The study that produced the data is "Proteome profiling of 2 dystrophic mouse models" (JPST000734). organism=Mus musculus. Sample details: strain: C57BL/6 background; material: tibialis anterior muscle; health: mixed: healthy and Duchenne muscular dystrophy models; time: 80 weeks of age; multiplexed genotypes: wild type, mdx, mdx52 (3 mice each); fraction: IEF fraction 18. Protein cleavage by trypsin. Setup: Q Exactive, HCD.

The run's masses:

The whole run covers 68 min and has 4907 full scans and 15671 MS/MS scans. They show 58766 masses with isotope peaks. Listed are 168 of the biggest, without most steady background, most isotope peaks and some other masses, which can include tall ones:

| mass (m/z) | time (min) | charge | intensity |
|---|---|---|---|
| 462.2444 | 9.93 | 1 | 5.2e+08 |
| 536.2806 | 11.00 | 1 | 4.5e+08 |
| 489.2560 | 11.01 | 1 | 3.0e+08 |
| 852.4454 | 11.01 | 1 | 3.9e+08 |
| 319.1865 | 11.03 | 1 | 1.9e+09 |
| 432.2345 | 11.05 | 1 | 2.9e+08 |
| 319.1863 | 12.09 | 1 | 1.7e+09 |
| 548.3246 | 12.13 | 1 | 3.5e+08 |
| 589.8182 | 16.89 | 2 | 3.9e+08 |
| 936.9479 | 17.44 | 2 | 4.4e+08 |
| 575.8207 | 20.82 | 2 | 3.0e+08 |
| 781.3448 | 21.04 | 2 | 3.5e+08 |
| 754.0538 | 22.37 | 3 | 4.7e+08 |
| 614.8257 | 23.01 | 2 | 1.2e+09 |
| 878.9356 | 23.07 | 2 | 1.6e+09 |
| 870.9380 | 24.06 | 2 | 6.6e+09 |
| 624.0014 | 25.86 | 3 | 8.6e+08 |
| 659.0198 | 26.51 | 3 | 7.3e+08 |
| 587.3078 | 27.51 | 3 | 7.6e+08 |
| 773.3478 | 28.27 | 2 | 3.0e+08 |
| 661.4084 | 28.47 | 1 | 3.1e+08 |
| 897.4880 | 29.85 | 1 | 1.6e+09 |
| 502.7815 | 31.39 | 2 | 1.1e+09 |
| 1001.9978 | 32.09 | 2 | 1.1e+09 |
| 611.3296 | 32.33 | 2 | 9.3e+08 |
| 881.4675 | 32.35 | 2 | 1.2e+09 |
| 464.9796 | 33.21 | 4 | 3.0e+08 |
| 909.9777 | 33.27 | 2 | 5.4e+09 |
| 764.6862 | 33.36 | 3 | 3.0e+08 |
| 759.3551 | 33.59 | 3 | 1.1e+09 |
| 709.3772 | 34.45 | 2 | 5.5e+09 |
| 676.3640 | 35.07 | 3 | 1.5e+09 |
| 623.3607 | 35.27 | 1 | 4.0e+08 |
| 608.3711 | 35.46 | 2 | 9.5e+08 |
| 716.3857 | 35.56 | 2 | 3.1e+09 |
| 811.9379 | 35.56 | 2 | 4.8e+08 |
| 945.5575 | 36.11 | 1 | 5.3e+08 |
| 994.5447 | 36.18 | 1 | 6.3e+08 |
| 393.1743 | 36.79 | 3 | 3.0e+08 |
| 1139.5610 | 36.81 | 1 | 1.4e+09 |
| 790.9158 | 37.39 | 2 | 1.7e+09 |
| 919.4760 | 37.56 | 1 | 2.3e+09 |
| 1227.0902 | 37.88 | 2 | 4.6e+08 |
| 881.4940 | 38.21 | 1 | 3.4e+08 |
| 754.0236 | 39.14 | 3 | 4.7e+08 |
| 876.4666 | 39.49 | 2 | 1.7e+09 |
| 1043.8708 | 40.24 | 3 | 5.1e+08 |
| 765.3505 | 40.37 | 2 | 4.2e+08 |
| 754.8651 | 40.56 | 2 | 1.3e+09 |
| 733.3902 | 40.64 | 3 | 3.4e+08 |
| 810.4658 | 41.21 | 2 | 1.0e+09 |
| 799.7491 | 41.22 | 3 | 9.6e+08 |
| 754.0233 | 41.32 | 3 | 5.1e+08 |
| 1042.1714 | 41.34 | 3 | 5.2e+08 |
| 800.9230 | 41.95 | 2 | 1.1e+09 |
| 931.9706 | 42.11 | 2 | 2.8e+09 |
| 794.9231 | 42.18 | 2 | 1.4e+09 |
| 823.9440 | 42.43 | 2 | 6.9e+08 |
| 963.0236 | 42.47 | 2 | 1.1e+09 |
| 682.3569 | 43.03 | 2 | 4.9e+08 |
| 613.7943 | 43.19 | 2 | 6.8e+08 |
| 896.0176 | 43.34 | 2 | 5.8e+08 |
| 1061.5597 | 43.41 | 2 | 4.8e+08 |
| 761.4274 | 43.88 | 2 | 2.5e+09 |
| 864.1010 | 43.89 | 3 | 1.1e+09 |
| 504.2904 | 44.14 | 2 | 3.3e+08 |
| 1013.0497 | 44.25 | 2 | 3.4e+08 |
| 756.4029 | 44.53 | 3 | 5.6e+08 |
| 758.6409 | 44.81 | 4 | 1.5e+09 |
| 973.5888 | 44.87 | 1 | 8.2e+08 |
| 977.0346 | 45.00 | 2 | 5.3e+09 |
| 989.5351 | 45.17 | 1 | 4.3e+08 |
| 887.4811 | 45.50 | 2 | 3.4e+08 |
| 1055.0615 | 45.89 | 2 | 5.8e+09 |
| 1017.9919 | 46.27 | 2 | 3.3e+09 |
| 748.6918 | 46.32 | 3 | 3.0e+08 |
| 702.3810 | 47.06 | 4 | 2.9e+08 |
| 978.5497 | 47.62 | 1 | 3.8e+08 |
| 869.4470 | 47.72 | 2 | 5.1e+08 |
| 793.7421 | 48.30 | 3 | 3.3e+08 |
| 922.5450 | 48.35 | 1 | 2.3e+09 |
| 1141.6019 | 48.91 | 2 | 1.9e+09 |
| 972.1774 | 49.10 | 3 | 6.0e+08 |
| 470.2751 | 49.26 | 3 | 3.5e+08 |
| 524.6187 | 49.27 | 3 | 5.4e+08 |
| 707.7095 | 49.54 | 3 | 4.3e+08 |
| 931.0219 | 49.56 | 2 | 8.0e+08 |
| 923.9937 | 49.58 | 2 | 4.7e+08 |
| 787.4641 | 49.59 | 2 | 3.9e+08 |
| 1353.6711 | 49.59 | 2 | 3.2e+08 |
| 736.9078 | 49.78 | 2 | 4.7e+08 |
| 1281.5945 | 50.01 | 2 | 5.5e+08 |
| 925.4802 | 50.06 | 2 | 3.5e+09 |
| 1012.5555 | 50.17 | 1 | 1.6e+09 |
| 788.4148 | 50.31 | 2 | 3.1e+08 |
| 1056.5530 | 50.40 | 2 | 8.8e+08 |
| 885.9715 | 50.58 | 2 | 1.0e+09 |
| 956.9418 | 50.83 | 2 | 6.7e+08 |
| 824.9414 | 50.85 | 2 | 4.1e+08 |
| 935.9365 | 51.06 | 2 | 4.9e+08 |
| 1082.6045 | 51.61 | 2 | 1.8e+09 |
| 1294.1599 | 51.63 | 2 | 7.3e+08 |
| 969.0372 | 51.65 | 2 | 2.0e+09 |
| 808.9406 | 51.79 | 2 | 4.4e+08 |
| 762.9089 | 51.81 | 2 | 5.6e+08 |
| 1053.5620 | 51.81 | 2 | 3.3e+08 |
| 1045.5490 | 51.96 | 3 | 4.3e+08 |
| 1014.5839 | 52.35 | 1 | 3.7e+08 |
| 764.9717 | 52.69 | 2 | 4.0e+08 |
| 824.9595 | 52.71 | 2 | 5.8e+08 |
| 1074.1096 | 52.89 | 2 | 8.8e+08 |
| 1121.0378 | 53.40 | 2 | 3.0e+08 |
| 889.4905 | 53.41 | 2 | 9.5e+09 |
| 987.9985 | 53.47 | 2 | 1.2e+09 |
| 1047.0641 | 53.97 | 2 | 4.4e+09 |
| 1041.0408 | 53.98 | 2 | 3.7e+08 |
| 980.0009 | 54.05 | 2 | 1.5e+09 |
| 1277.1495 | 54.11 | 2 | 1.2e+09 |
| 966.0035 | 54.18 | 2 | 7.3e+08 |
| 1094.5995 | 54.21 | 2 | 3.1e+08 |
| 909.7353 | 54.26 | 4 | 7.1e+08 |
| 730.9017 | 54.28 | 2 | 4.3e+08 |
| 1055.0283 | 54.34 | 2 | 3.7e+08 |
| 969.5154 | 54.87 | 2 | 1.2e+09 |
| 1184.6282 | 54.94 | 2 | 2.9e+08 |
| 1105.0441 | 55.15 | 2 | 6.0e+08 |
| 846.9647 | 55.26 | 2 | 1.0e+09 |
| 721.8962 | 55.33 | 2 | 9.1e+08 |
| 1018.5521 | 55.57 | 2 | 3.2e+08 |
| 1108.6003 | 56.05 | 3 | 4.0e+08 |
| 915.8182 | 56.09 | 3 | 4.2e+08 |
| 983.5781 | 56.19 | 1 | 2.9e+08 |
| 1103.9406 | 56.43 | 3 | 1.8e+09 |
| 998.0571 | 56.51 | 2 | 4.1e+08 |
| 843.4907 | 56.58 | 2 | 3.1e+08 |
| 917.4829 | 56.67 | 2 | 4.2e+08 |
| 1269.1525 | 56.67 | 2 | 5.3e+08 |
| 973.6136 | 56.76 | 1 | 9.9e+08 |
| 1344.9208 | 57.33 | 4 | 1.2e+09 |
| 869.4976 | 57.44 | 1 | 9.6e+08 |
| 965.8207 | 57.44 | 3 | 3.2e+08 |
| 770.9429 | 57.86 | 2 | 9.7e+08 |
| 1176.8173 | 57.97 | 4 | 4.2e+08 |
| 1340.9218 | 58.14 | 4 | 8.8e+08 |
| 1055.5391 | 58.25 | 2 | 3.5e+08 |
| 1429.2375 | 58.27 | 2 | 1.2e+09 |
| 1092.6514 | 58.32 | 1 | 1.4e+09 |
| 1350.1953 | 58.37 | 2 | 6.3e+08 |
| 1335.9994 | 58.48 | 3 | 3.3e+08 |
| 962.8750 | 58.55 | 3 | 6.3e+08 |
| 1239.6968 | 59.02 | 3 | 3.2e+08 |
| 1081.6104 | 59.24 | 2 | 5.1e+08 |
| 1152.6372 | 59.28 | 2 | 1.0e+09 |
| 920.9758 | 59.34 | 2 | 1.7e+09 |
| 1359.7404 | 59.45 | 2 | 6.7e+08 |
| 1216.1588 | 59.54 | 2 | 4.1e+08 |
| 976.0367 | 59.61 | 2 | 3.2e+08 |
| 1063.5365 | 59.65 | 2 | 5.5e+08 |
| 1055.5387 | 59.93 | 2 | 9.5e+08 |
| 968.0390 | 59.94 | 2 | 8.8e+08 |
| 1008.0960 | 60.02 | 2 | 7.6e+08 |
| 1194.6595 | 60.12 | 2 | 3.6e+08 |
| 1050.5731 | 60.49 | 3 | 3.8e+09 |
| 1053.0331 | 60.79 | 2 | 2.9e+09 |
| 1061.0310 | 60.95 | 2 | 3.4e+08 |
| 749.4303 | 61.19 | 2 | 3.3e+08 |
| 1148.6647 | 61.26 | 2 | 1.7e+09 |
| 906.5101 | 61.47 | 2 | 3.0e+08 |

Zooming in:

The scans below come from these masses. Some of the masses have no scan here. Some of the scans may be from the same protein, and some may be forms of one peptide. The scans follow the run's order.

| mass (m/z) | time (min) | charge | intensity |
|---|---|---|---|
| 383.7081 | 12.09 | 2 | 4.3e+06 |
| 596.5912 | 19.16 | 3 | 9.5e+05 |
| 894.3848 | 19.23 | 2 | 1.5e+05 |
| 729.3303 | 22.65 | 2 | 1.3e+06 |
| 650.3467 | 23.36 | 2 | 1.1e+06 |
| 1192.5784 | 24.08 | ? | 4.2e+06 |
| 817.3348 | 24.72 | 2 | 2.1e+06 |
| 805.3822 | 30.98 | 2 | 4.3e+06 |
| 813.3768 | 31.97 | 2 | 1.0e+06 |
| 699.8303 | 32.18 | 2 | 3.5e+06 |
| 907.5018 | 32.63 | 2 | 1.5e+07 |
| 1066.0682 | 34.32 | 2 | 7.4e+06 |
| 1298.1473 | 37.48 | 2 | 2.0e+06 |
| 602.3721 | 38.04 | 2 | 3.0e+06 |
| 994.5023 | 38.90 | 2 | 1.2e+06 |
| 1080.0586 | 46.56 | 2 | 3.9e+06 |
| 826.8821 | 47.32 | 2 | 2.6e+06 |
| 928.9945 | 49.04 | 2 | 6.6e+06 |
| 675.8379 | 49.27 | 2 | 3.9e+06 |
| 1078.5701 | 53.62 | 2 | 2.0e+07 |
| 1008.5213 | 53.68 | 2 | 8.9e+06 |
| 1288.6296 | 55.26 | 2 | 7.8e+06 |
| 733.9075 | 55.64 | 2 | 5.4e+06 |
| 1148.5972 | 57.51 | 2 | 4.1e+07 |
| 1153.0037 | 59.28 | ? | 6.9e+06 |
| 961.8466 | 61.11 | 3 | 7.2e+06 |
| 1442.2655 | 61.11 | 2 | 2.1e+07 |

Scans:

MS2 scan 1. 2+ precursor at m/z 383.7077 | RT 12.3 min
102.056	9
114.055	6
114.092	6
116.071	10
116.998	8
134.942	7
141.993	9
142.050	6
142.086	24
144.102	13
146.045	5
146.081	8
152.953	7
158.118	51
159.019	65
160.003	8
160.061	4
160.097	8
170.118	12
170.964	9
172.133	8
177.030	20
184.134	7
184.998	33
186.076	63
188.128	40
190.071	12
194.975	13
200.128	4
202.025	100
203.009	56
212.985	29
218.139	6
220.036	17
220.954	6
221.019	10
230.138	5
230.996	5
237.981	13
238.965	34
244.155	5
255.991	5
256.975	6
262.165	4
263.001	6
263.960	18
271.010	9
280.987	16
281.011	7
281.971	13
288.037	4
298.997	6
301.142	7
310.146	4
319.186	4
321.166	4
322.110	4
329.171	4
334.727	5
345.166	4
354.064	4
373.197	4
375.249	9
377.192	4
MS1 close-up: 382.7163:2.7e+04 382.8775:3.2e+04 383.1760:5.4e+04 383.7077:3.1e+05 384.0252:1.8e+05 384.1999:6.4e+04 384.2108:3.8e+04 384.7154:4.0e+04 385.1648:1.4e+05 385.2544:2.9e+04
Best hit: unknown

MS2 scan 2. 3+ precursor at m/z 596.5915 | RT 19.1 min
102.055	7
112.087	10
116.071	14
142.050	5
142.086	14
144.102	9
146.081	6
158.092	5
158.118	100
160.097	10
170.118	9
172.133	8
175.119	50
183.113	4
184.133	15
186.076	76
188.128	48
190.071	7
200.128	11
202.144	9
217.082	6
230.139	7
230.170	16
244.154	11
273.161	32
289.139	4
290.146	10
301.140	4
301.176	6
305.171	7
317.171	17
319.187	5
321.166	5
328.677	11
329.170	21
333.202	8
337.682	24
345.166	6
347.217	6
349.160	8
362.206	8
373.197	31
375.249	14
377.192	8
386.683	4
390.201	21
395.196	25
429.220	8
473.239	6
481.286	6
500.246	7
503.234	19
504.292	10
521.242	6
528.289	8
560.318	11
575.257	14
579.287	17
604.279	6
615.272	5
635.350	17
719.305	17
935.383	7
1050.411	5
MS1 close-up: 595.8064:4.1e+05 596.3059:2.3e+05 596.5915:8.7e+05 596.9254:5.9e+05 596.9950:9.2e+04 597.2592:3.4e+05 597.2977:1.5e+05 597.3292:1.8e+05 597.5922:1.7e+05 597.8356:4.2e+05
Best hit: [TMT6plex]-C[Carbamidomethyl]MM[Oxidation]DTDDEVRDR, probability 95%
Peak assignments:
* 175.119 = y1
* 273.161 = y4²⁺
* 395.196 = y6²⁺
* 337.682 = y5²⁺
* 390.201 = b1
* 329.170 = y5-NH3²⁺
* 503.234 = y8²⁺
* 719.305 = b4-CH4SO
* 230.170 = whole tag
* 575.257 = parent-CH4SO³⁺
* 328.677 = y5-H2O²⁺
* 112.087 = Imm-R-NH3
* 290.146 = y2
* 429.220 = y3-NH3
* 528.289 = y4-NH3
* 362.206 = a1
* 500.246 = DEVR internal
* 102.055 = Imm-E
* 935.383 = b6-CH4SO
* 604.279 = b3-CH4SO
* 521.242 = b2
* 1050.411 = b7-CH4SO
* 158.092 = y1-NH3
* 386.683 = y6-NH3²⁺

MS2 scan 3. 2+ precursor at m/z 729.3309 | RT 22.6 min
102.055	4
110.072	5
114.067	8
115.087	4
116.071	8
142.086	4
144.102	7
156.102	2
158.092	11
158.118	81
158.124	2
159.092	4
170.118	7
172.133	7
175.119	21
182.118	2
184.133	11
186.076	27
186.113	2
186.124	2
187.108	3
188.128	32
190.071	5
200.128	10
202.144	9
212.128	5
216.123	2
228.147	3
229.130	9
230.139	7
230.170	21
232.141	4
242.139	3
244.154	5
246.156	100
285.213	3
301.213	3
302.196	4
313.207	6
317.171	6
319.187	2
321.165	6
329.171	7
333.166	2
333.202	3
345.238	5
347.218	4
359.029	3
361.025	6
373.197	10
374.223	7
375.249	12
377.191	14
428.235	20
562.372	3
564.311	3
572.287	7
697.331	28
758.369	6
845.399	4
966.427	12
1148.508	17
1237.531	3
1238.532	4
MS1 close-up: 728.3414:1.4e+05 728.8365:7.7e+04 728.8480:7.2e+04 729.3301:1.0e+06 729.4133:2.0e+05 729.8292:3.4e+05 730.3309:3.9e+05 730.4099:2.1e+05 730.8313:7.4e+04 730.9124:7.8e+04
Best hit: [TMT6plex]-M[Oxidation]DSGWSSTDAR, probability 90%
Peak assignments:
* 246.156 = y2
* 697.331 = parent-CH4SO²⁺
* 230.170 = whole tag
* 175.119 = y1
* 428.235 = b2-CH4SO
* 1148.508 = b9-CH4SO
* 966.427 = y9
* 158.092 = y1-NH3
* 229.130 = y2-NH3
* 572.287 = b4-CH4SO
* 758.369 = b5-CH4SO
* 159.092 = Imm-W
* 845.399 = b6-CH4SO
* 228.147 = y2-H2O

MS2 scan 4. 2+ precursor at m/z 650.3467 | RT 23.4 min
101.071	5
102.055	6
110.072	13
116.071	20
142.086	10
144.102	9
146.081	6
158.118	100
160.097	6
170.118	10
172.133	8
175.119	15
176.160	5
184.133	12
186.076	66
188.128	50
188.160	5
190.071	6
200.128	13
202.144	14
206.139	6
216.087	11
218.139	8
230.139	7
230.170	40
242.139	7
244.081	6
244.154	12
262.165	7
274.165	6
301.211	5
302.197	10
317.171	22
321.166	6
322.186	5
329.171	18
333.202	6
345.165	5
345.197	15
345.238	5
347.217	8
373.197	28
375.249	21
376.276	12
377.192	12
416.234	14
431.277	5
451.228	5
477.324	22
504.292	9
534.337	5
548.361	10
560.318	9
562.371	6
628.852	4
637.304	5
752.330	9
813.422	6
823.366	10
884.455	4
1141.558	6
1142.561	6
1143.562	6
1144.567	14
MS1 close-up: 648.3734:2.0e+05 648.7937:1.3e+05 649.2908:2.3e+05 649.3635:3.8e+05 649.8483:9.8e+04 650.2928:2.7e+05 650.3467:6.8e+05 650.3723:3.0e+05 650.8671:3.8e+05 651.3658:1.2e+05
Best hit: [TMT6plex]-DAYEDTK[TMT6plex], probability 90%
Peak assignments:
* 230.170 = whole tag
* 477.324 = y2
* 345.197 = b1
* 416.234 = b2
* 376.276 = y1
* 823.366 = b5
* 102.055 = Imm-E
* 884.455 = y5

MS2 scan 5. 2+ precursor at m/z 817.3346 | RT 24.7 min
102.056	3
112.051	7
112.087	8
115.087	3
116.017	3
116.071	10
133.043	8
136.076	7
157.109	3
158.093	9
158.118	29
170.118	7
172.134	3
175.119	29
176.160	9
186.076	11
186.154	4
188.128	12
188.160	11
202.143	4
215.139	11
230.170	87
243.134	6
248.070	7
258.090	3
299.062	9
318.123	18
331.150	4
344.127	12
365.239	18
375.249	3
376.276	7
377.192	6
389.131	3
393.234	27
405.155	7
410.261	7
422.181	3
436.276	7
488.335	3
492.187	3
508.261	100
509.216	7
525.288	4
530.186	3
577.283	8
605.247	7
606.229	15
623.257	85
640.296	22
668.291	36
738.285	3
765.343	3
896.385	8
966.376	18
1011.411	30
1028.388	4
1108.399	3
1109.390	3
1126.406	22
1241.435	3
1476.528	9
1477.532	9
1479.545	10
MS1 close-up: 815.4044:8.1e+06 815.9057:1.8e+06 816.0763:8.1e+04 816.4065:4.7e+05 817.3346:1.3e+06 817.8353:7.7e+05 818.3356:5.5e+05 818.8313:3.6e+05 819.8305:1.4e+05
Best hit: [TMT6plex]-YDC[Carbamidomethyl]PMDNSSC[Carbamidomethyl]R, probability 99%
Peak assignments:
* 508.261 = b2
* 230.170 = whole tag
* 623.257 = y5
* 668.291 = b3
* 1011.411 = b6
* 175.119 = y1
* 393.234 = b1
* 1126.406 = y9
* 640.296 = a3
* 318.123 = y2-NH3
* 365.239 = a1
* 966.376 = y8
* 606.229 = y5-NH3
* 344.127 = PMD internal
* 158.093 = y1-NH3
* 133.043 = Imm-C(cam)
* 896.385 = b5
* 112.087 = Imm-R-NH3
* 605.247 = y5-H2O
* 136.076 = Imm-Y
* 405.155 = y3-NH3
* 509.216 = y4
* 248.070 = SC[Carbamidomethyl] internal
* 765.343 = b4
* 738.285 = y6
* 1109.390 = y9-NH3
* 1241.435 = y10
* 258.090 = C[Carbamidomethyl]P internal
* 492.187 = y4-NH3
* 1108.399 = y9-H2O
* 422.181 = y3
* 157.109 = y1-H2O
* 389.131 = C[Carbamidomethyl]PM internal

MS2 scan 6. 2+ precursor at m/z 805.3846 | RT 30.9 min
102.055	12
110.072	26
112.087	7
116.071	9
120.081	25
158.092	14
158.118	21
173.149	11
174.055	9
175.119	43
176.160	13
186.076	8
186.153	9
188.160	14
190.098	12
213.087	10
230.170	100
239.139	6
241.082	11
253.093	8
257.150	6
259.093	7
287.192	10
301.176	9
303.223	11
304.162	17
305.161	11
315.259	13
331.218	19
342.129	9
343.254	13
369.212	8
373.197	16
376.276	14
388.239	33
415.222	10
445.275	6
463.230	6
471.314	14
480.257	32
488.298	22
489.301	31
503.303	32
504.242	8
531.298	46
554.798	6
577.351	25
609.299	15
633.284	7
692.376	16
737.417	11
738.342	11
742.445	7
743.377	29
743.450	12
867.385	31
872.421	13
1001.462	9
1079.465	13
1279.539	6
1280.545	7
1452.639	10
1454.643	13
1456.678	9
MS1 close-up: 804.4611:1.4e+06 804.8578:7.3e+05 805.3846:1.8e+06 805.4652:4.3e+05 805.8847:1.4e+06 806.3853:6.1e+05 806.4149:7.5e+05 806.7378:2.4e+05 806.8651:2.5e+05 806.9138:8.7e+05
Best hit: [TMT6plex]-TGE[Methyl]PDEEEGTFR, probability 90%
Peak assignments:
* 230.170 = whole tag
* 531.298 = b3
* 175.119 = y1
* 388.239 = b2
* 480.257 = y4
* 503.303 = a3
* 867.385 = y7
* 743.377 = b5
* 120.081 = Imm-F
* 331.218 = b1
* 609.299 = y5
* 158.092 = y1-NH3
* 1079.465 = y9
* 872.421 = b6
* 102.055 = Imm-E
* 303.223 = a1
* 305.161 = y2-NH3
* 738.342 = y6
* 1001.462 = b7
* 342.129 = PDE internal
* 1280.545 = y11 M+1
* 112.087 = Imm-R-NH3
* 1279.539 = y11
* 463.230 = y4-NH3

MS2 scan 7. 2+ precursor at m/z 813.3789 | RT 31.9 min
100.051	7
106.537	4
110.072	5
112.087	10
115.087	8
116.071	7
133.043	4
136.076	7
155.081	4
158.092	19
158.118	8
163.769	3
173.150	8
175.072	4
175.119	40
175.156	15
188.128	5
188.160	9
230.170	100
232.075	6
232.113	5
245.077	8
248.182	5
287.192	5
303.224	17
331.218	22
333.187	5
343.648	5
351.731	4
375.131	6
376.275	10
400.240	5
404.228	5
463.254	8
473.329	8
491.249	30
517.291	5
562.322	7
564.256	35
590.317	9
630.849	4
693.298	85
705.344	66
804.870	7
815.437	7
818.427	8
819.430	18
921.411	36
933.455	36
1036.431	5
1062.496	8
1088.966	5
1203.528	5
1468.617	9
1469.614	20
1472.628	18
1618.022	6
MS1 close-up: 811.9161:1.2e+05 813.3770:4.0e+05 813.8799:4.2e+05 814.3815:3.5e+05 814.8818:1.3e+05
Best hit: [TMT6plex]-TC[Carbamidomethyl]VDIDEC[Carbamidomethyl]ATGR, probability 99%
Peak assignments:
* 230.170 = whole tag
* 693.298 = y6
* 705.344 = b4
* 175.119 = y1
* 933.455 = b6
* 921.411 = y8
* 564.256 = y5
* 491.249 = b2
* 331.218 = b1
* 158.092 = y1-NH3
* 303.224 = a1
* 112.087 = Imm-R-NH3
* 590.317 = b3
* 1062.496 = b7
* 245.077 = DE internal
* 818.427 = b5
* 463.254 = a2
* 562.322 = a3
* 804.870 = parent-NH3²⁺
* 375.131 = C[Carbamidomethyl]VD internal
* 232.075 = C[Carbamidomethyl]A internal
* 1036.431 = y9
* 404.228 = y4
* 333.187 = y3
* 133.043 = Imm-C(cam)

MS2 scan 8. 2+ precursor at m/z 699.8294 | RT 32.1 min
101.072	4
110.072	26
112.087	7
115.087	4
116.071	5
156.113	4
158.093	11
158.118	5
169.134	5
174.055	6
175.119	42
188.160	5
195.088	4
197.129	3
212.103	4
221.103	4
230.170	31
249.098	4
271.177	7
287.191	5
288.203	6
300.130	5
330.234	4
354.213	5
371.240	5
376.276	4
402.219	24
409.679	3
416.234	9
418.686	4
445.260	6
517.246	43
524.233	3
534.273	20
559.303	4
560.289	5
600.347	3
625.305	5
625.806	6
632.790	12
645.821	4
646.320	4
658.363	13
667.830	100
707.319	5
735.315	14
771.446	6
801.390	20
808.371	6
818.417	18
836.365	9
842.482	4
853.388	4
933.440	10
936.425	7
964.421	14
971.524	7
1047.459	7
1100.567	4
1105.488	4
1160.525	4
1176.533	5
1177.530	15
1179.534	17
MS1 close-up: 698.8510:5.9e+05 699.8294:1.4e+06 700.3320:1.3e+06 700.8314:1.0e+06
Best hit: [TMT6plex]-GDDW[Dioxidation]TQM[Oxidation]LR, probability 90%
Peak assignments:
* 667.830 = parent-CH4SO²⁺
* 517.246 = b3
* 175.119 = y1
* 230.170 = whole tag
* 402.219 = b2
* 818.417 = y6-CH4SO
* 964.421 = b6
* 735.315 = b4
* 158.093 = y1-NH3
* 933.440 = y7-CH4SO
* 836.365 = b5
* 1047.459 = b7-CH4SO
* 271.177 = y2-NH3
* 936.425 = a6
* 112.087 = Imm-R-NH3
* 808.371 = a5
* 288.203 = y2
* 707.319 = a4
* 287.191 = b1
* 371.240 = y3-CH4SO
* 101.072 = Imm-Q
* 600.347 = y5-CH4SO

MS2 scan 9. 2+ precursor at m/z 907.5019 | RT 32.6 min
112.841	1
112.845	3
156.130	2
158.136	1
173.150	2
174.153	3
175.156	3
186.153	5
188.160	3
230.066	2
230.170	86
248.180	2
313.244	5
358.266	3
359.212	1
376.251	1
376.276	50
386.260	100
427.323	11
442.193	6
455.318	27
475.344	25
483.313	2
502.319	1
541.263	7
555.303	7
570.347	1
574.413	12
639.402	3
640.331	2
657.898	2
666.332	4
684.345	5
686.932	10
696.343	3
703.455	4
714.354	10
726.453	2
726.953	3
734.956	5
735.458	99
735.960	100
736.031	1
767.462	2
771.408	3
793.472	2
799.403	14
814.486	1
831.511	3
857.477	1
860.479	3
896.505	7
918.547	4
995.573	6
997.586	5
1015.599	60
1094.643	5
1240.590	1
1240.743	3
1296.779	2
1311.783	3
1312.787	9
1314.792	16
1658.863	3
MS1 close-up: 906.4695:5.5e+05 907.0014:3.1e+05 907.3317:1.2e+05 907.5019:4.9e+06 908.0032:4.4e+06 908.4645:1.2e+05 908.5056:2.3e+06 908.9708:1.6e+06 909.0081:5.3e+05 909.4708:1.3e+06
Best hit: [TMT6plex]-EDPK[Succinyl]PSQEVVK[TMT6plex], probability 75%
Peak assignments:
* 230.170 = whole tag
* 1015.599 = y7
* 376.276 = y1
* 475.344 = y2
* 799.403 = b4
* 574.413 = y3
* 541.263 = K[Succinyl]PSQ internal
* 442.193 = PSQE internal
* 997.586 = y7-H2O
* 703.455 = y4
* 918.547 = y6
* 831.511 = y5
* 358.266 = y1-H2O
* 771.408 = a4
* 640.331 = PSQEVV internal
* 359.212 = b1
* 814.486 = y5-NH3
* 1240.590 = b8

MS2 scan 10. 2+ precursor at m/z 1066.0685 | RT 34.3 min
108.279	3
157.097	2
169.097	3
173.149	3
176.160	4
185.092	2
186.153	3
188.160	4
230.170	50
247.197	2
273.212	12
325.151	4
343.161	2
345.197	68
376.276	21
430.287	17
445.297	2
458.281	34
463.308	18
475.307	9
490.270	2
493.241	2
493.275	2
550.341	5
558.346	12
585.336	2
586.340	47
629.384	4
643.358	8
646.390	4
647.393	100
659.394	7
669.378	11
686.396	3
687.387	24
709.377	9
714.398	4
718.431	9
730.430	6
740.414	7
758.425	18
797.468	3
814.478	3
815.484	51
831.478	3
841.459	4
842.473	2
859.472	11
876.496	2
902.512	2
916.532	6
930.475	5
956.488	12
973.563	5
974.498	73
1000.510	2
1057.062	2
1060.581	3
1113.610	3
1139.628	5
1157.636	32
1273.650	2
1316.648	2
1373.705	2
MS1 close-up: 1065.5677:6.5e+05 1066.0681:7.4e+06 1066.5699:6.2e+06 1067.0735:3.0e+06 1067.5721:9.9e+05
Best hit: [TMT6plex]-DLQTATDPSGTPAPSSK[TMT6plex], probability 99%
Peak assignments:
* 647.393 = y4
* 974.498 = b7
* 345.197 = b1
* 815.484 = y6
* 230.170 = whole tag
* 586.340 = b3
* 458.281 = b2
* 1157.636 = y10
* 687.387 = b4
* 376.276 = y1
* 758.425 = b5
* 463.308 = y2
* 430.287 = a2
* 956.488 = b7-H2O
* 558.346 = a3
* 859.472 = b6
* 669.378 = b4-H2O
* 718.431 = y5
* 659.394 = a4
* 740.414 = b5-H2O
* 730.430 = a5
* 916.532 = y7
* 550.341 = y3
* 1139.628 = y10-H2O
* 629.384 = y4-H2O
* 841.459 = b6-H2O
* 1060.581 = y9
* 831.478 = a6
* 797.468 = y6-H2O
* 169.097 = PA internal
* 185.092 = PS internal
* 343.161 = PSGT internal
* 1316.648 = b11
* 1373.705 = y12
* 157.097 = PS-CO internal
* 445.297 = y2-H2O
* 1057.062 = parent-H2O²⁺

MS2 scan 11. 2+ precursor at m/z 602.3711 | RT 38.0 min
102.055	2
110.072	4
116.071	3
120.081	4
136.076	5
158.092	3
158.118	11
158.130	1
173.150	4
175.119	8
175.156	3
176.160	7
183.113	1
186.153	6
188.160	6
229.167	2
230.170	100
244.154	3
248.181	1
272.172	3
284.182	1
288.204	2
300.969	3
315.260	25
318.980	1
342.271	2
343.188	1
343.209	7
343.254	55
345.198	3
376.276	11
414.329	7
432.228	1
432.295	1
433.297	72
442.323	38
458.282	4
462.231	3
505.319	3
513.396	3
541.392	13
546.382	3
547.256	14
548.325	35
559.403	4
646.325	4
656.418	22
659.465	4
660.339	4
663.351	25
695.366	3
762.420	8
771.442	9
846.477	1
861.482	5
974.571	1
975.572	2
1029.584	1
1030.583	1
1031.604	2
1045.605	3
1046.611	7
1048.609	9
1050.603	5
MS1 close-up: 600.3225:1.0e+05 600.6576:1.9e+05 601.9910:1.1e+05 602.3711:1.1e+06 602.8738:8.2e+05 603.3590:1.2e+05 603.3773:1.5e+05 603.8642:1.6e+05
Best hit: [TMT6plex]-LVVN[Deamidated]DGK[TMT6plex], probability 99%
Peak assignments:
* 230.170 = whole tag
* 433.297 = y2
* 343.254 = b1
* 442.323 = b2
* 548.325 = y3
* 315.260 = a1
* 663.351 = y4
* 656.418 = b4
* 541.392 = b3
* 376.276 = y1
* 771.442 = b5
* 762.420 = y5
* 414.329 = a2
* 861.482 = y6
* 646.325 = y4-NH3
* 513.396 = a3

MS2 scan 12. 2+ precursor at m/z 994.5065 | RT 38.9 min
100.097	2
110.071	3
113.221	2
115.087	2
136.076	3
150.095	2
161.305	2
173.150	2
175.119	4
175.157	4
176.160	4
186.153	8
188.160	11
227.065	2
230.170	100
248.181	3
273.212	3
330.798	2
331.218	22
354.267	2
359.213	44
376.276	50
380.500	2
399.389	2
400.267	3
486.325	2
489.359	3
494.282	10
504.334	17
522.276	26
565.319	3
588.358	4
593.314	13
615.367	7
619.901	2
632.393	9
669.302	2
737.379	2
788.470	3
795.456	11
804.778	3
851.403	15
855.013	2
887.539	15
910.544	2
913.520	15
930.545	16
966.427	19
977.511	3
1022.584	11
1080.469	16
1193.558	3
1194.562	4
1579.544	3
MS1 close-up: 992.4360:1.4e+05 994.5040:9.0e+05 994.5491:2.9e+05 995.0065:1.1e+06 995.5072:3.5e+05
Best hit: [TMT6plex]-EYAE[Methyl]DDNIYQQK[TMT6plex], probability 75% or [TMT6plex]-EYAED[Methyl]DNIYQQK[TMT6plex], probability 15%
The site of the modification is ambiguous.
Peak assignments (best match):
* 230.170 = whole tag
* 376.276 = y1
* 359.213 = b1
* 522.276 = b2
* 331.218 = a1
* 966.427 = b6
* 504.334 = y2
* 1080.469 = b7
* 851.403 = b5
* 593.314 = b3
* 1022.584 = y6
* 795.456 = y4
* 494.282 = a2
* 632.393 = y3
* 615.367 = y3-NH3
* 1194.562 = b8 M+1
* 136.076 = Imm-Y
* 565.319 = a3
* 1193.558 = b8
* 486.325 = y2-H2O

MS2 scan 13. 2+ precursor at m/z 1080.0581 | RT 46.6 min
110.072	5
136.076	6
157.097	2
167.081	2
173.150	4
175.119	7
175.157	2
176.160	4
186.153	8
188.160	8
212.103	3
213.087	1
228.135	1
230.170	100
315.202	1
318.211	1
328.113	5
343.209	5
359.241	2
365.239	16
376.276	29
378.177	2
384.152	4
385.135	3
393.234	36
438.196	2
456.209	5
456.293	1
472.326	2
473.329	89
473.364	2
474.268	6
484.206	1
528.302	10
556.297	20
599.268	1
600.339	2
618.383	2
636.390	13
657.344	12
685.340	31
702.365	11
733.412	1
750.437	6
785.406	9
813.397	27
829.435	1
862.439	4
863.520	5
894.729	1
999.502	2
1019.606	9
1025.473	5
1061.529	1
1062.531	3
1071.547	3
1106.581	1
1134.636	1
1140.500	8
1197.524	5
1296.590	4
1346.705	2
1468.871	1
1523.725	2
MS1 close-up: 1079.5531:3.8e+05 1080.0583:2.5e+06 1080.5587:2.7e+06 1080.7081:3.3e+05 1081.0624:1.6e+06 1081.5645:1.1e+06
Best hit: [TMT6plex]-YYEQPDN[Deamidated]GVLNYPK[TMT6plex], probability 99%
Peak assignments:
* 230.170 = whole tag
* 473.329 = y2
* 393.234 = b1
* 685.340 = b3
* 376.276 = y1
* 813.397 = b4
* 556.297 = b2
* 365.239 = a1
* 636.390 = y3
* 657.344 = a3
* 528.302 = a2
* 785.406 = a4
* 1019.606 = y7
* 1140.500 = b7
* 750.437 = y4
* 136.076 = Imm-Y
* 1025.473 = b6
* 863.520 = y5
* 1197.524 = b8
* 328.113 = PDN[Deamidated] internal
* 1296.590 = b9
* 385.135 = PDN[Deamidated]G internal
* 1071.547 = parent-NH3²⁺
* 1346.705 = y10
* 157.097 = GV internal
* 618.383 = y3-H2O
* 1523.725 = b11
* 213.087 = PD internal
* 733.412 = y4-NH3
* 228.135 = LN internal
* 484.206 = PDN[Deamidated]GV internal
* 1134.636 = y8

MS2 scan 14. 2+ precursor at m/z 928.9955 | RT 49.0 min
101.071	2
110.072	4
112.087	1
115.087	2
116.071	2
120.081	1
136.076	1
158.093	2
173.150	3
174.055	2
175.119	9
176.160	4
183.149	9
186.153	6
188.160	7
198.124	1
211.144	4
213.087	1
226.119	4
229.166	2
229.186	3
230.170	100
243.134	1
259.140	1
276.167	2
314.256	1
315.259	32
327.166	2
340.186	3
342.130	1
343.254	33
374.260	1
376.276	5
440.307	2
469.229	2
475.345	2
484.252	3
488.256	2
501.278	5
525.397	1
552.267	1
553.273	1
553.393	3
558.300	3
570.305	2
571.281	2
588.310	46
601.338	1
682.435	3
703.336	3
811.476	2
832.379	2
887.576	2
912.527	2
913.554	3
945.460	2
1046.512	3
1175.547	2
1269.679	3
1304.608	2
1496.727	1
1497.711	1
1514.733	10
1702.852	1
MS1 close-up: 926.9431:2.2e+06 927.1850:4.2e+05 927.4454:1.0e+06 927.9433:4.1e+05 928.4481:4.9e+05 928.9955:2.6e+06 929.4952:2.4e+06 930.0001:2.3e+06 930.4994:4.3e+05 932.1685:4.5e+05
Best hit: [TMT6plex]-LPIEETLEDSPQTR, probability 99%
Peak assignments:
* 230.170 = whole tag
* 588.310 = y5
* 343.254 = b1
* 315.259 = a1
* 1514.733 = y13
* 175.119 = y1
* 183.149 = PI-CO internal
* 501.278 = y4
* 211.144 = PI internal
* 226.119 = PQ internal
* 1046.512 = y9
* 484.252 = y4-NH3
* 703.336 = y6
* 553.393 = b3
* 682.435 = b4
* 340.186 = PIE internal
* 1269.679 = b9
* 469.229 = PIEE internal
* 945.460 = y8
* 158.093 = y1-NH3
* 571.281 = y5-NH3
* 570.305 = y5-H2O
* 811.476 = b5
* 912.527 = b6
* 440.307 = b2
* 1304.608 = y11
* 832.379 = y7
* 1175.547 = y10
* 101.071 = Imm-Q
* 276.167 = y2
* 327.166 = PQT internal
* 525.397 = a3
* 243.134 = IE internal
* 112.087 = Imm-R-NH3
* 1497.711 = y13-NH3
* 198.124 = PQ-CO internal
* 259.140 = y2-NH3
* 1496.727 = y13-H2O

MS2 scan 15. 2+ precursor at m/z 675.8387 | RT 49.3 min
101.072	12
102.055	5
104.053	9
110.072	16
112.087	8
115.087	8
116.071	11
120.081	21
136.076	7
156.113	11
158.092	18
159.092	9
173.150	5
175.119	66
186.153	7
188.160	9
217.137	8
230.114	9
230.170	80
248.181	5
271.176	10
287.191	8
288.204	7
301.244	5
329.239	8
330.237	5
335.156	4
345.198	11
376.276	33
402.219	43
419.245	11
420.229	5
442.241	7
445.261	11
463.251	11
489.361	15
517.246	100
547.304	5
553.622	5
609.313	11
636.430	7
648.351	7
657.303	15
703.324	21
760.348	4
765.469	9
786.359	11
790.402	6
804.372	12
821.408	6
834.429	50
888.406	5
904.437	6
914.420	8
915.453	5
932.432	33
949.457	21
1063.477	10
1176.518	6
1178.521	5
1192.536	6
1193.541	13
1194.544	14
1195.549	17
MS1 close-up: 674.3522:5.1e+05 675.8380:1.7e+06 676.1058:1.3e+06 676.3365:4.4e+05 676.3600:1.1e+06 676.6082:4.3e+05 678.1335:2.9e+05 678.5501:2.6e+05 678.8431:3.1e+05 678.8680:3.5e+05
Against scan 8, this peptide measures about 47.98 Da lighter. The peaks in common include that scan's b1, b2, b3, y1 and y2.
Best hit: [TMT6plex]-GDDWTQMLR, probability 99%
Peak assignments:
* 517.246 = b3
* 230.170 = whole tag
* 175.119 = y1
* 834.429 = y6
* 402.219 = b2
* 932.432 = b6
* 703.324 = b4
* 949.457 = y7
* 158.092 = y1-NH3
* 804.372 = b5
* 101.072 = Imm-Q
* 419.245 = y3
* 786.359 = b5-H2O
* 271.176 = y2-NH3
* 1063.477 = b7
* 159.092 = Imm-W
* 104.053 = Imm-M
* 230.114 = TQ internal
* 112.087 = Imm-R-NH3
* 287.191 = b1
* 914.420 = b6-H2O
* 288.204 = y2
* 648.351 = y5
* 904.437 = a6
* 547.304 = y4

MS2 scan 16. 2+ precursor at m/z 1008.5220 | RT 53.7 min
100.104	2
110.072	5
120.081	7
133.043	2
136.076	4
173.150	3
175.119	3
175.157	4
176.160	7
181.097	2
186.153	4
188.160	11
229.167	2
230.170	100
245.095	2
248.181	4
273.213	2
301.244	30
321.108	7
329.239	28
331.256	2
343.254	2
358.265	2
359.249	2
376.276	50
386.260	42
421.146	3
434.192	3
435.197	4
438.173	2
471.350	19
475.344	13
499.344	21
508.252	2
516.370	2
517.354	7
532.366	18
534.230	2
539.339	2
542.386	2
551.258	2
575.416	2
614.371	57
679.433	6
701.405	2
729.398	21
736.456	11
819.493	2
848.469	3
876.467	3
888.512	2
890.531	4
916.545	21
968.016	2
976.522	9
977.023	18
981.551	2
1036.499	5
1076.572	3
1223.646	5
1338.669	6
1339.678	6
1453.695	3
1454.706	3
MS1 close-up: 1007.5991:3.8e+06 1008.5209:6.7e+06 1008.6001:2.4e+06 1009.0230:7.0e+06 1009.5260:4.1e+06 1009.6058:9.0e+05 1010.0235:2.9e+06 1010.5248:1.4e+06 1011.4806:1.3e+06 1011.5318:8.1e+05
Best hit: [TMT6plex]-VGIN[Deamidated]DFC[Carbamidomethyl]PM[Oxidation]GFGVK[TMT6plex], probability 90% or [TMT6plex]-VGIN[Deamidated]DFC[Carbamidomethyl]P[Oxidation]MGFGVK[TMT6plex], probability 5%
The site of the modification is ambiguous.
Peak assignments (best match):
* 230.170 = whole tag
* 614.371 = b4
* 376.276 = y1
* 386.260 = b2
* 301.244 = a1
* 329.239 = b1
* 499.344 = b3
* 916.545 = y7-CH4SO
* 729.398 = b5
* 471.350 = a3
* 977.023 = parent-CH4SO²⁺ M+1
* 532.366 = y3
* 475.344 = y2
* 736.456 = y5
* 976.522 = parent-CH4SO²⁺
* 120.081 = Imm-F
* 1339.678 = y10-CH4SO M+1
* 1338.669 = y10-CH4SO
* 679.433 = y4
* 1223.646 = y9-CH4SO
* 1036.499 = b7
* 1076.572 = y8-CH4SO
* 1454.706 = y11-CH4SO M+1
* 876.467 = b6
* 1453.695 = y11-CH4SO
* 848.469 = a6
* 819.493 = y6-CH4SO
* 359.249 = y1-NH3
* 133.043 = Imm-C(cam)
* 358.265 = a2
* 701.405 = a5
* 245.095 = PM[Oxidation] internal

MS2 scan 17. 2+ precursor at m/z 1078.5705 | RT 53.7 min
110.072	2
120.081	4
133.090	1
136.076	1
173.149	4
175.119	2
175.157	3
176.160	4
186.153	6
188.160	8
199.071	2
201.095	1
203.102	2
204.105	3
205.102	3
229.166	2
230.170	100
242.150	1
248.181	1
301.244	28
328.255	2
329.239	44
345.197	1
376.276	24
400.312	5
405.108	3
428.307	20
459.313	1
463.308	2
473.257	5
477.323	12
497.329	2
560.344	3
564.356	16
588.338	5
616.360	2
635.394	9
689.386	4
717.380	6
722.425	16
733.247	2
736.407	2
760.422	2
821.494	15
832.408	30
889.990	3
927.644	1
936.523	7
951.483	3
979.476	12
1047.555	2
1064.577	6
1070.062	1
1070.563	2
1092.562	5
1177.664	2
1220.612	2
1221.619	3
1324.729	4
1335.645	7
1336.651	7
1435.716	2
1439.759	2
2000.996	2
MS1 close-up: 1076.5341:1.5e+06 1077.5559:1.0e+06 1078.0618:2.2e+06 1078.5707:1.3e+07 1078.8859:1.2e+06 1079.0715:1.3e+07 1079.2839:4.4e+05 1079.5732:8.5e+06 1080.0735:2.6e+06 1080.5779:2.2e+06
Best hit: [TMT6plex]-VVC[Carbamidomethyl]EDFLQDVSASTK[TMT6plex], probability 99%
Peak assignments:
* 230.170 = whole tag
* 329.239 = b1
* 832.408 = b5
* 301.244 = a1
* 376.276 = y1
* 428.307 = b2
* 564.356 = y3
* 722.425 = y5
* 821.494 = y6
* 979.476 = b6
* 477.323 = y2
* 635.394 = y4
* 1336.651 = b9 M+1
* 936.523 = y7
* 1335.645 = b9
* 1064.577 = y8
* 717.380 = b4
* 588.338 = b3
* 400.312 = a2
* 1092.562 = b7
* 1324.729 = y10
* 689.386 = a4
* 120.081 = Imm-F
* 405.108 = C[Carbamidomethyl]ED internal
* 560.344 = a3
* 951.483 = a6
* 1221.619 = b8 M+1
* 1047.555 = y8-NH3
* 1177.664 = y9
* 1070.563 = parent-NH3²⁺ M+1
* 1439.759 = y11
* 1220.612 = b8
* 242.150 = LQ internal
* 1070.062 = parent-NH3²⁺
* 459.313 = y2-H2O

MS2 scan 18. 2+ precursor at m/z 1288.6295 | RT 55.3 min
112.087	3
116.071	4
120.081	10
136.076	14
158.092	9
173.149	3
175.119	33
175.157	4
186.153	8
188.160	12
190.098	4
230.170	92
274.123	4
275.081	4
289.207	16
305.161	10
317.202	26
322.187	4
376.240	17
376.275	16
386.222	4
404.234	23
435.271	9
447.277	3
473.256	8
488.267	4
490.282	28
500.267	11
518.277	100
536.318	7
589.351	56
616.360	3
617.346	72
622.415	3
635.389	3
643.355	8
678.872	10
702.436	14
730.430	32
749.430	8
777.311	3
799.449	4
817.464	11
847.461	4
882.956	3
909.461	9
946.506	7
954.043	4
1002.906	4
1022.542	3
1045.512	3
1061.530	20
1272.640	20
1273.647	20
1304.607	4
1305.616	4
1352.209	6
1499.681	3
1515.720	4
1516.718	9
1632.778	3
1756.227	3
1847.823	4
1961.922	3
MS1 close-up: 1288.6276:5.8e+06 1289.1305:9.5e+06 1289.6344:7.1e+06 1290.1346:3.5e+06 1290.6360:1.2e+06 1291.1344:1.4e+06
Best hit: [TMT6plex]-SSNVLSEDQDSYLC[Carbamidomethyl]NVTLFR, probability 99%
Peak assignments:
* 518.277 = b3
* 230.170 = whole tag
* 617.346 = b4
* 589.351 = a4
* 175.119 = y1
* 730.430 = b5
* 490.282 = a3
* 317.202 = b1
* 404.234 = b2
* 1273.647 = y10 M+1
* 1272.640 = y10
* 1061.530 = b8
* 376.240 = a2
* 289.207 = a1
* 702.436 = a5
* 136.076 = Imm-Y
* 500.267 = b3-H2O
* 817.464 = b6
* 305.161 = y2-NH3
* 120.081 = Imm-F
* 435.271 = y3
* 909.461 = y7
* 158.092 = y1-NH3
* 749.430 = y6
* 536.318 = y4
* 946.506 = b7
* 1305.616 = b10 M+1
* 322.187 = y2
* 1304.607 = b10
* 799.449 = b6-H2O
* 274.123 = LC[Carbamidomethyl] internal
* 275.081 = C[Carbamidomethyl]N internal
* 1515.720 = y12
* 386.222 = b2-H2O
* 1022.542 = y8
* 112.087 = Imm-R-NH3
* 635.389 = y5

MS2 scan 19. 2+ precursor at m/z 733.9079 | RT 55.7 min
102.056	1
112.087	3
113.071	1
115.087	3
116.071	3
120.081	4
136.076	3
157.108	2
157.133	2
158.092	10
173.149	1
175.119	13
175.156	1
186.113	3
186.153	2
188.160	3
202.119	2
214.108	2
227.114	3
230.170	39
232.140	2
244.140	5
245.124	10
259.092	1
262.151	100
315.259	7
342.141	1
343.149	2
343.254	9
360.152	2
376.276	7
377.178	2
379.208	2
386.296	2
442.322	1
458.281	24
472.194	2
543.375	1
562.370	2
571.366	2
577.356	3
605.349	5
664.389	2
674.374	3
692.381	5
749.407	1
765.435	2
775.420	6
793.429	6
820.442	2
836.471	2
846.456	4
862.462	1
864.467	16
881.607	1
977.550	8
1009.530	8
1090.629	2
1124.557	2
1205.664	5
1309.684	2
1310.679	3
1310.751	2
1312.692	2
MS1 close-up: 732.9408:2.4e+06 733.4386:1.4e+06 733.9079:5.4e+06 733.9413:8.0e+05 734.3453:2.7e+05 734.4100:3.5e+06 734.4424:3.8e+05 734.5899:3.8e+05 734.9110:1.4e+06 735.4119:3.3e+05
Best hit: [TMT6plex]-LDFSTAILDSR, probability 99%
Peak assignments:
* 262.151 = y2
* 230.170 = whole tag
* 458.281 = b2
* 864.467 = b6
* 175.119 = y1
* 245.124 = y2-NH3
* 158.092 = y1-NH3
* 343.254 = b1
* 1009.530 = y9
* 977.550 = b7
* 315.259 = a1
* 793.429 = b5
* 605.349 = b3
* 244.140 = y2-H2O
* 692.381 = b4
* 1205.664 = b9
* 120.081 = Imm-F
* 846.456 = b6-H2O
* 577.356 = a3
* 112.087 = Imm-R-NH3
* 836.471 = a6
* 765.435 = a5
* 1090.629 = b8
* 377.178 = y3
* 1124.557 = y10
* 664.389 = a4
* 360.152 = y3-NH3
* 157.108 = y1-H2O
* 862.462 = y8

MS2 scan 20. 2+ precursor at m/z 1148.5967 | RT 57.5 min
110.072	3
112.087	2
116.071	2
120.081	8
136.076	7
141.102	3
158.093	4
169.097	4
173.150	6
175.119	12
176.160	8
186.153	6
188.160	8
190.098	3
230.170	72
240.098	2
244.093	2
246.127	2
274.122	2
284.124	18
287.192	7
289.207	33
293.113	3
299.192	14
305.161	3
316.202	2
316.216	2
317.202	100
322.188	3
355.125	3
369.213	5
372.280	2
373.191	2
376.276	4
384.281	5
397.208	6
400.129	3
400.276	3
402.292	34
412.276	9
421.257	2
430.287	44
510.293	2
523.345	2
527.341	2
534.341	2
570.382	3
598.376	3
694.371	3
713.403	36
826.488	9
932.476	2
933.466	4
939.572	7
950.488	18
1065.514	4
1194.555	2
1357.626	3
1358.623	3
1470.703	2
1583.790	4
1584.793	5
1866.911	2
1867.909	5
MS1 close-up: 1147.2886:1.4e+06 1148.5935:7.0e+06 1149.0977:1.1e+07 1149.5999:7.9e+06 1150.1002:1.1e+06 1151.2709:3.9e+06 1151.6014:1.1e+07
Best hit: [TMT6plex]-SLPADILYEDQQC[Carbamidomethyl]LVFR, probability 99%
Peak assignments:
* 317.202 = b1
* 230.170 = whole tag
* 430.287 = b2
* 713.403 = b5
* 402.292 = a2
* 289.207 = a1
* 950.488 = y7
* 284.124 = PAD internal
* 175.119 = y1
* 826.488 = b6
* 412.276 = b2-H2O
* 120.081 = Imm-F
* 136.076 = Imm-Y
* 939.572 = b7
* 397.208 = LPAD internal
* 1584.793 = y12 M+1
* 1867.909 = y15 M+1
* 169.097 = PA internal
* 933.466 = y7-NH3
* 1065.514 = y8
* 1583.790 = y12
* 158.093 = y1-NH3
* 141.102 = PA-CO internal
* 598.376 = b4
* 570.382 = a4
* 322.188 = y2
* 1358.623 = y10 M+1
* 1357.626 = y10
* 293.113 = YE internal
* 694.371 = y5
* 305.161 = y2-NH3
* 1470.703 = y11
* 527.341 = b3
* 1866.911 = y15
* 534.341 = y4
* 373.191 = C[Carbamidomethyl]LV internal
* 112.087 = Imm-R-NH3
* 421.257 = y3
* 244.093 = DQ internal
* 274.122 = C[Carbamidomethyl]L internal
* 246.127 = C[Carbamidomethyl]L-CO internal
* 1194.555 = y9
* 510.293 = PADIL internal

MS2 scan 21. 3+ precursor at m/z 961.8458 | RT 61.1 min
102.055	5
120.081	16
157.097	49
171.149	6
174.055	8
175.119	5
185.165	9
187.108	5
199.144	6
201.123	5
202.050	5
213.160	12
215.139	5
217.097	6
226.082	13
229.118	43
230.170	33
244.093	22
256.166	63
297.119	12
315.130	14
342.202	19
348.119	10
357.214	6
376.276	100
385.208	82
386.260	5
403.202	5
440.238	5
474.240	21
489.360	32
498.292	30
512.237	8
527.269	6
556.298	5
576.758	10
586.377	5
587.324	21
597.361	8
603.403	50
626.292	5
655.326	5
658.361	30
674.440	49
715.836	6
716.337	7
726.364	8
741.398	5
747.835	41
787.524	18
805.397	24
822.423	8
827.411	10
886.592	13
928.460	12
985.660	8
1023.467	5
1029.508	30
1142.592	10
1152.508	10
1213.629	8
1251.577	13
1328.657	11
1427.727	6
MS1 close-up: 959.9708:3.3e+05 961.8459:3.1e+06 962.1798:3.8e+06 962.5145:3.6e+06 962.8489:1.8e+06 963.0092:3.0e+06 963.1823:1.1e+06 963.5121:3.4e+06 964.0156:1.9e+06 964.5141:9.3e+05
Best hit: [TMT6plex]-EDIAM[Oxidation]W[Dioxidation]EVNEAFSVVVLANIK[TMT6plex], probability 90%
Peak assignments:
* 376.276 = y1
* 603.403 = y3
* 674.440 = y4
* 230.170 = whole tag
* 489.360 = y2
* 658.361 = b4
* 805.397 = b5
* 474.240 = b2
* 587.324 = b3
* 787.524 = y5
* 120.081 = Imm-F
* 315.130 = NEA internal
* 886.592 = y6
* 1251.577 = b8
* 297.119 = NEA-H2O internal
* 1152.508 = b7
* 985.660 = y7
* 741.398 = b5-CH4SO
* 102.055 = Imm-E
* 1023.467 = b6

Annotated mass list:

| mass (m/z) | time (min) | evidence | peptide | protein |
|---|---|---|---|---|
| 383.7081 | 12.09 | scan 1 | unknown | - |
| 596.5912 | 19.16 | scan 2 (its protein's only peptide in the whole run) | [TMT6plex]-C[Carbamidomethyl]MM[Oxidation]DTDDEVRDR | Copg2 (rests on one peptide) |
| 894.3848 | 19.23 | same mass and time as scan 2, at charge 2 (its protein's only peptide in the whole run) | [TMT6plex]-C[Carbamidomethyl]MM[Oxidation]DTDDEVRDR | Copg2 (rests on one peptide) |
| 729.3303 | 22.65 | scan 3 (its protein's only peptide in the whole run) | [TMT6plex]-M[Oxidation]DSGWSSTDAR | Ksr1 (rests on one peptide) |
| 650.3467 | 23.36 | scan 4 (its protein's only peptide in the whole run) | [TMT6plex]-DAYEDTK[TMT6plex] | Uncharacterized protein (B9EKH3) (rests on one peptide) |
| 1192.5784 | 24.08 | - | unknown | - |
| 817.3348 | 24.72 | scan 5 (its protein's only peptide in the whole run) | [TMT6plex]-YDC[Carbamidomethyl]PMDNSSC[Carbamidomethyl]R | Pi4k2a (rests on one peptide) |
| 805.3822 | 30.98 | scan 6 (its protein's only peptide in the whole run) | [TMT6plex]-TGE[Methyl]PDEEEGTFR | Fxyd1 (rests on one peptide) |
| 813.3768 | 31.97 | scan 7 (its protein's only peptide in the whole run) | [TMT6plex]-TC[Carbamidomethyl]VDIDEC[Carbamidomethyl]ATGR | Npnt (rests on one peptide) |
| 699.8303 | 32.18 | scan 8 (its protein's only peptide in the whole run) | [TMT6plex]-GDDW[Dioxidation]TQM[Oxidation]LR | Thnsl2 (rests on one peptide) |
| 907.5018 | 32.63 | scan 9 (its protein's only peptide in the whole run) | [TMT6plex]-EDPK[Succinyl]PSQEVVK[TMT6plex] (uncertain) | Smyd1, if the peptide is right (rests on one peptide) |
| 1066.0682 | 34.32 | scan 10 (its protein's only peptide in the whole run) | [TMT6plex]-DLQTATDPSGTPAPSSK[TMT6plex] | Plin4 (rests on one peptide) |
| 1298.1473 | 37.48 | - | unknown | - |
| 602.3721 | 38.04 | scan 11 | [TMT6plex]-LVVN[Deamidated]DGK[TMT6plex] | Hint2 |
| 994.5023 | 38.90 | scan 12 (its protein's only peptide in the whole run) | [TMT6plex]-EYAE[Methyl]DDNIYQQK[TMT6plex] (site uncertain) | Otub1 (rests on one peptide) |
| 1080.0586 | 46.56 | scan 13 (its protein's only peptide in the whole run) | [TMT6plex]-YYEQPDN[Deamidated]GVLNYPK[TMT6plex] | Atp1b2 (rests on one peptide) |
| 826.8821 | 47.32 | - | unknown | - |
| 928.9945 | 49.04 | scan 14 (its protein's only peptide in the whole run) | [TMT6plex]-LPIEETLEDSPQTR | Appl1 (rests on one peptide) |
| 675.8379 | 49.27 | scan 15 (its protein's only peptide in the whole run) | [TMT6plex]-GDDWTQMLR | Thnsl2 (rests on one peptide) |
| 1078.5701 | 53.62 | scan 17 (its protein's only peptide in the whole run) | [TMT6plex]-VVC[Carbamidomethyl]EDFLQDVSASTK[TMT6plex] | Parp1 (rests on one peptide) |
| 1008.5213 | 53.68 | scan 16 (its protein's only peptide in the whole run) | [TMT6plex]-VGIN[Deamidated]DFC[Carbamidomethyl]PM[Oxidation]GFGVK[TMT6plex] (site uncertain) | Bgn (rests on one peptide) |
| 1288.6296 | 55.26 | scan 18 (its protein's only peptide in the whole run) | [TMT6plex]-SSNVLSEDQDSYLC[Carbamidomethyl]NVTLFR | Atp6v1c1 (rests on one peptide) |
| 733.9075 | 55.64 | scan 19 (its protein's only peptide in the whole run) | [TMT6plex]-LDFSTAILDSR | Fbxo32 (rests on one peptide) |
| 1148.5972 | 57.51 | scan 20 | [TMT6plex]-SLPADILYEDQQC[Carbamidomethyl]LVFR | Hint2 |
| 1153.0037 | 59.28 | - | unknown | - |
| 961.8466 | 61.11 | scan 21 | [TMT6plex]-EDIAM[Oxidation]W[Dioxidation]EVNEAFSVVVLANIK[TMT6plex] | Acat1 |
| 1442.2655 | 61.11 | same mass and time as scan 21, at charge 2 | [TMT6plex]-EDIAM[Oxidation]W[Dioxidation]EVNEAFSVVVLANIK[TMT6plex] | Acat1 |

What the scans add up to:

- Scans 11 and 20: 2 peptides of Adenosine 5'-monophosphoramidase HINT2 (Hint2, Q9D0S9). These scans cover residues 63-79 and 133-139 of its 163 residues.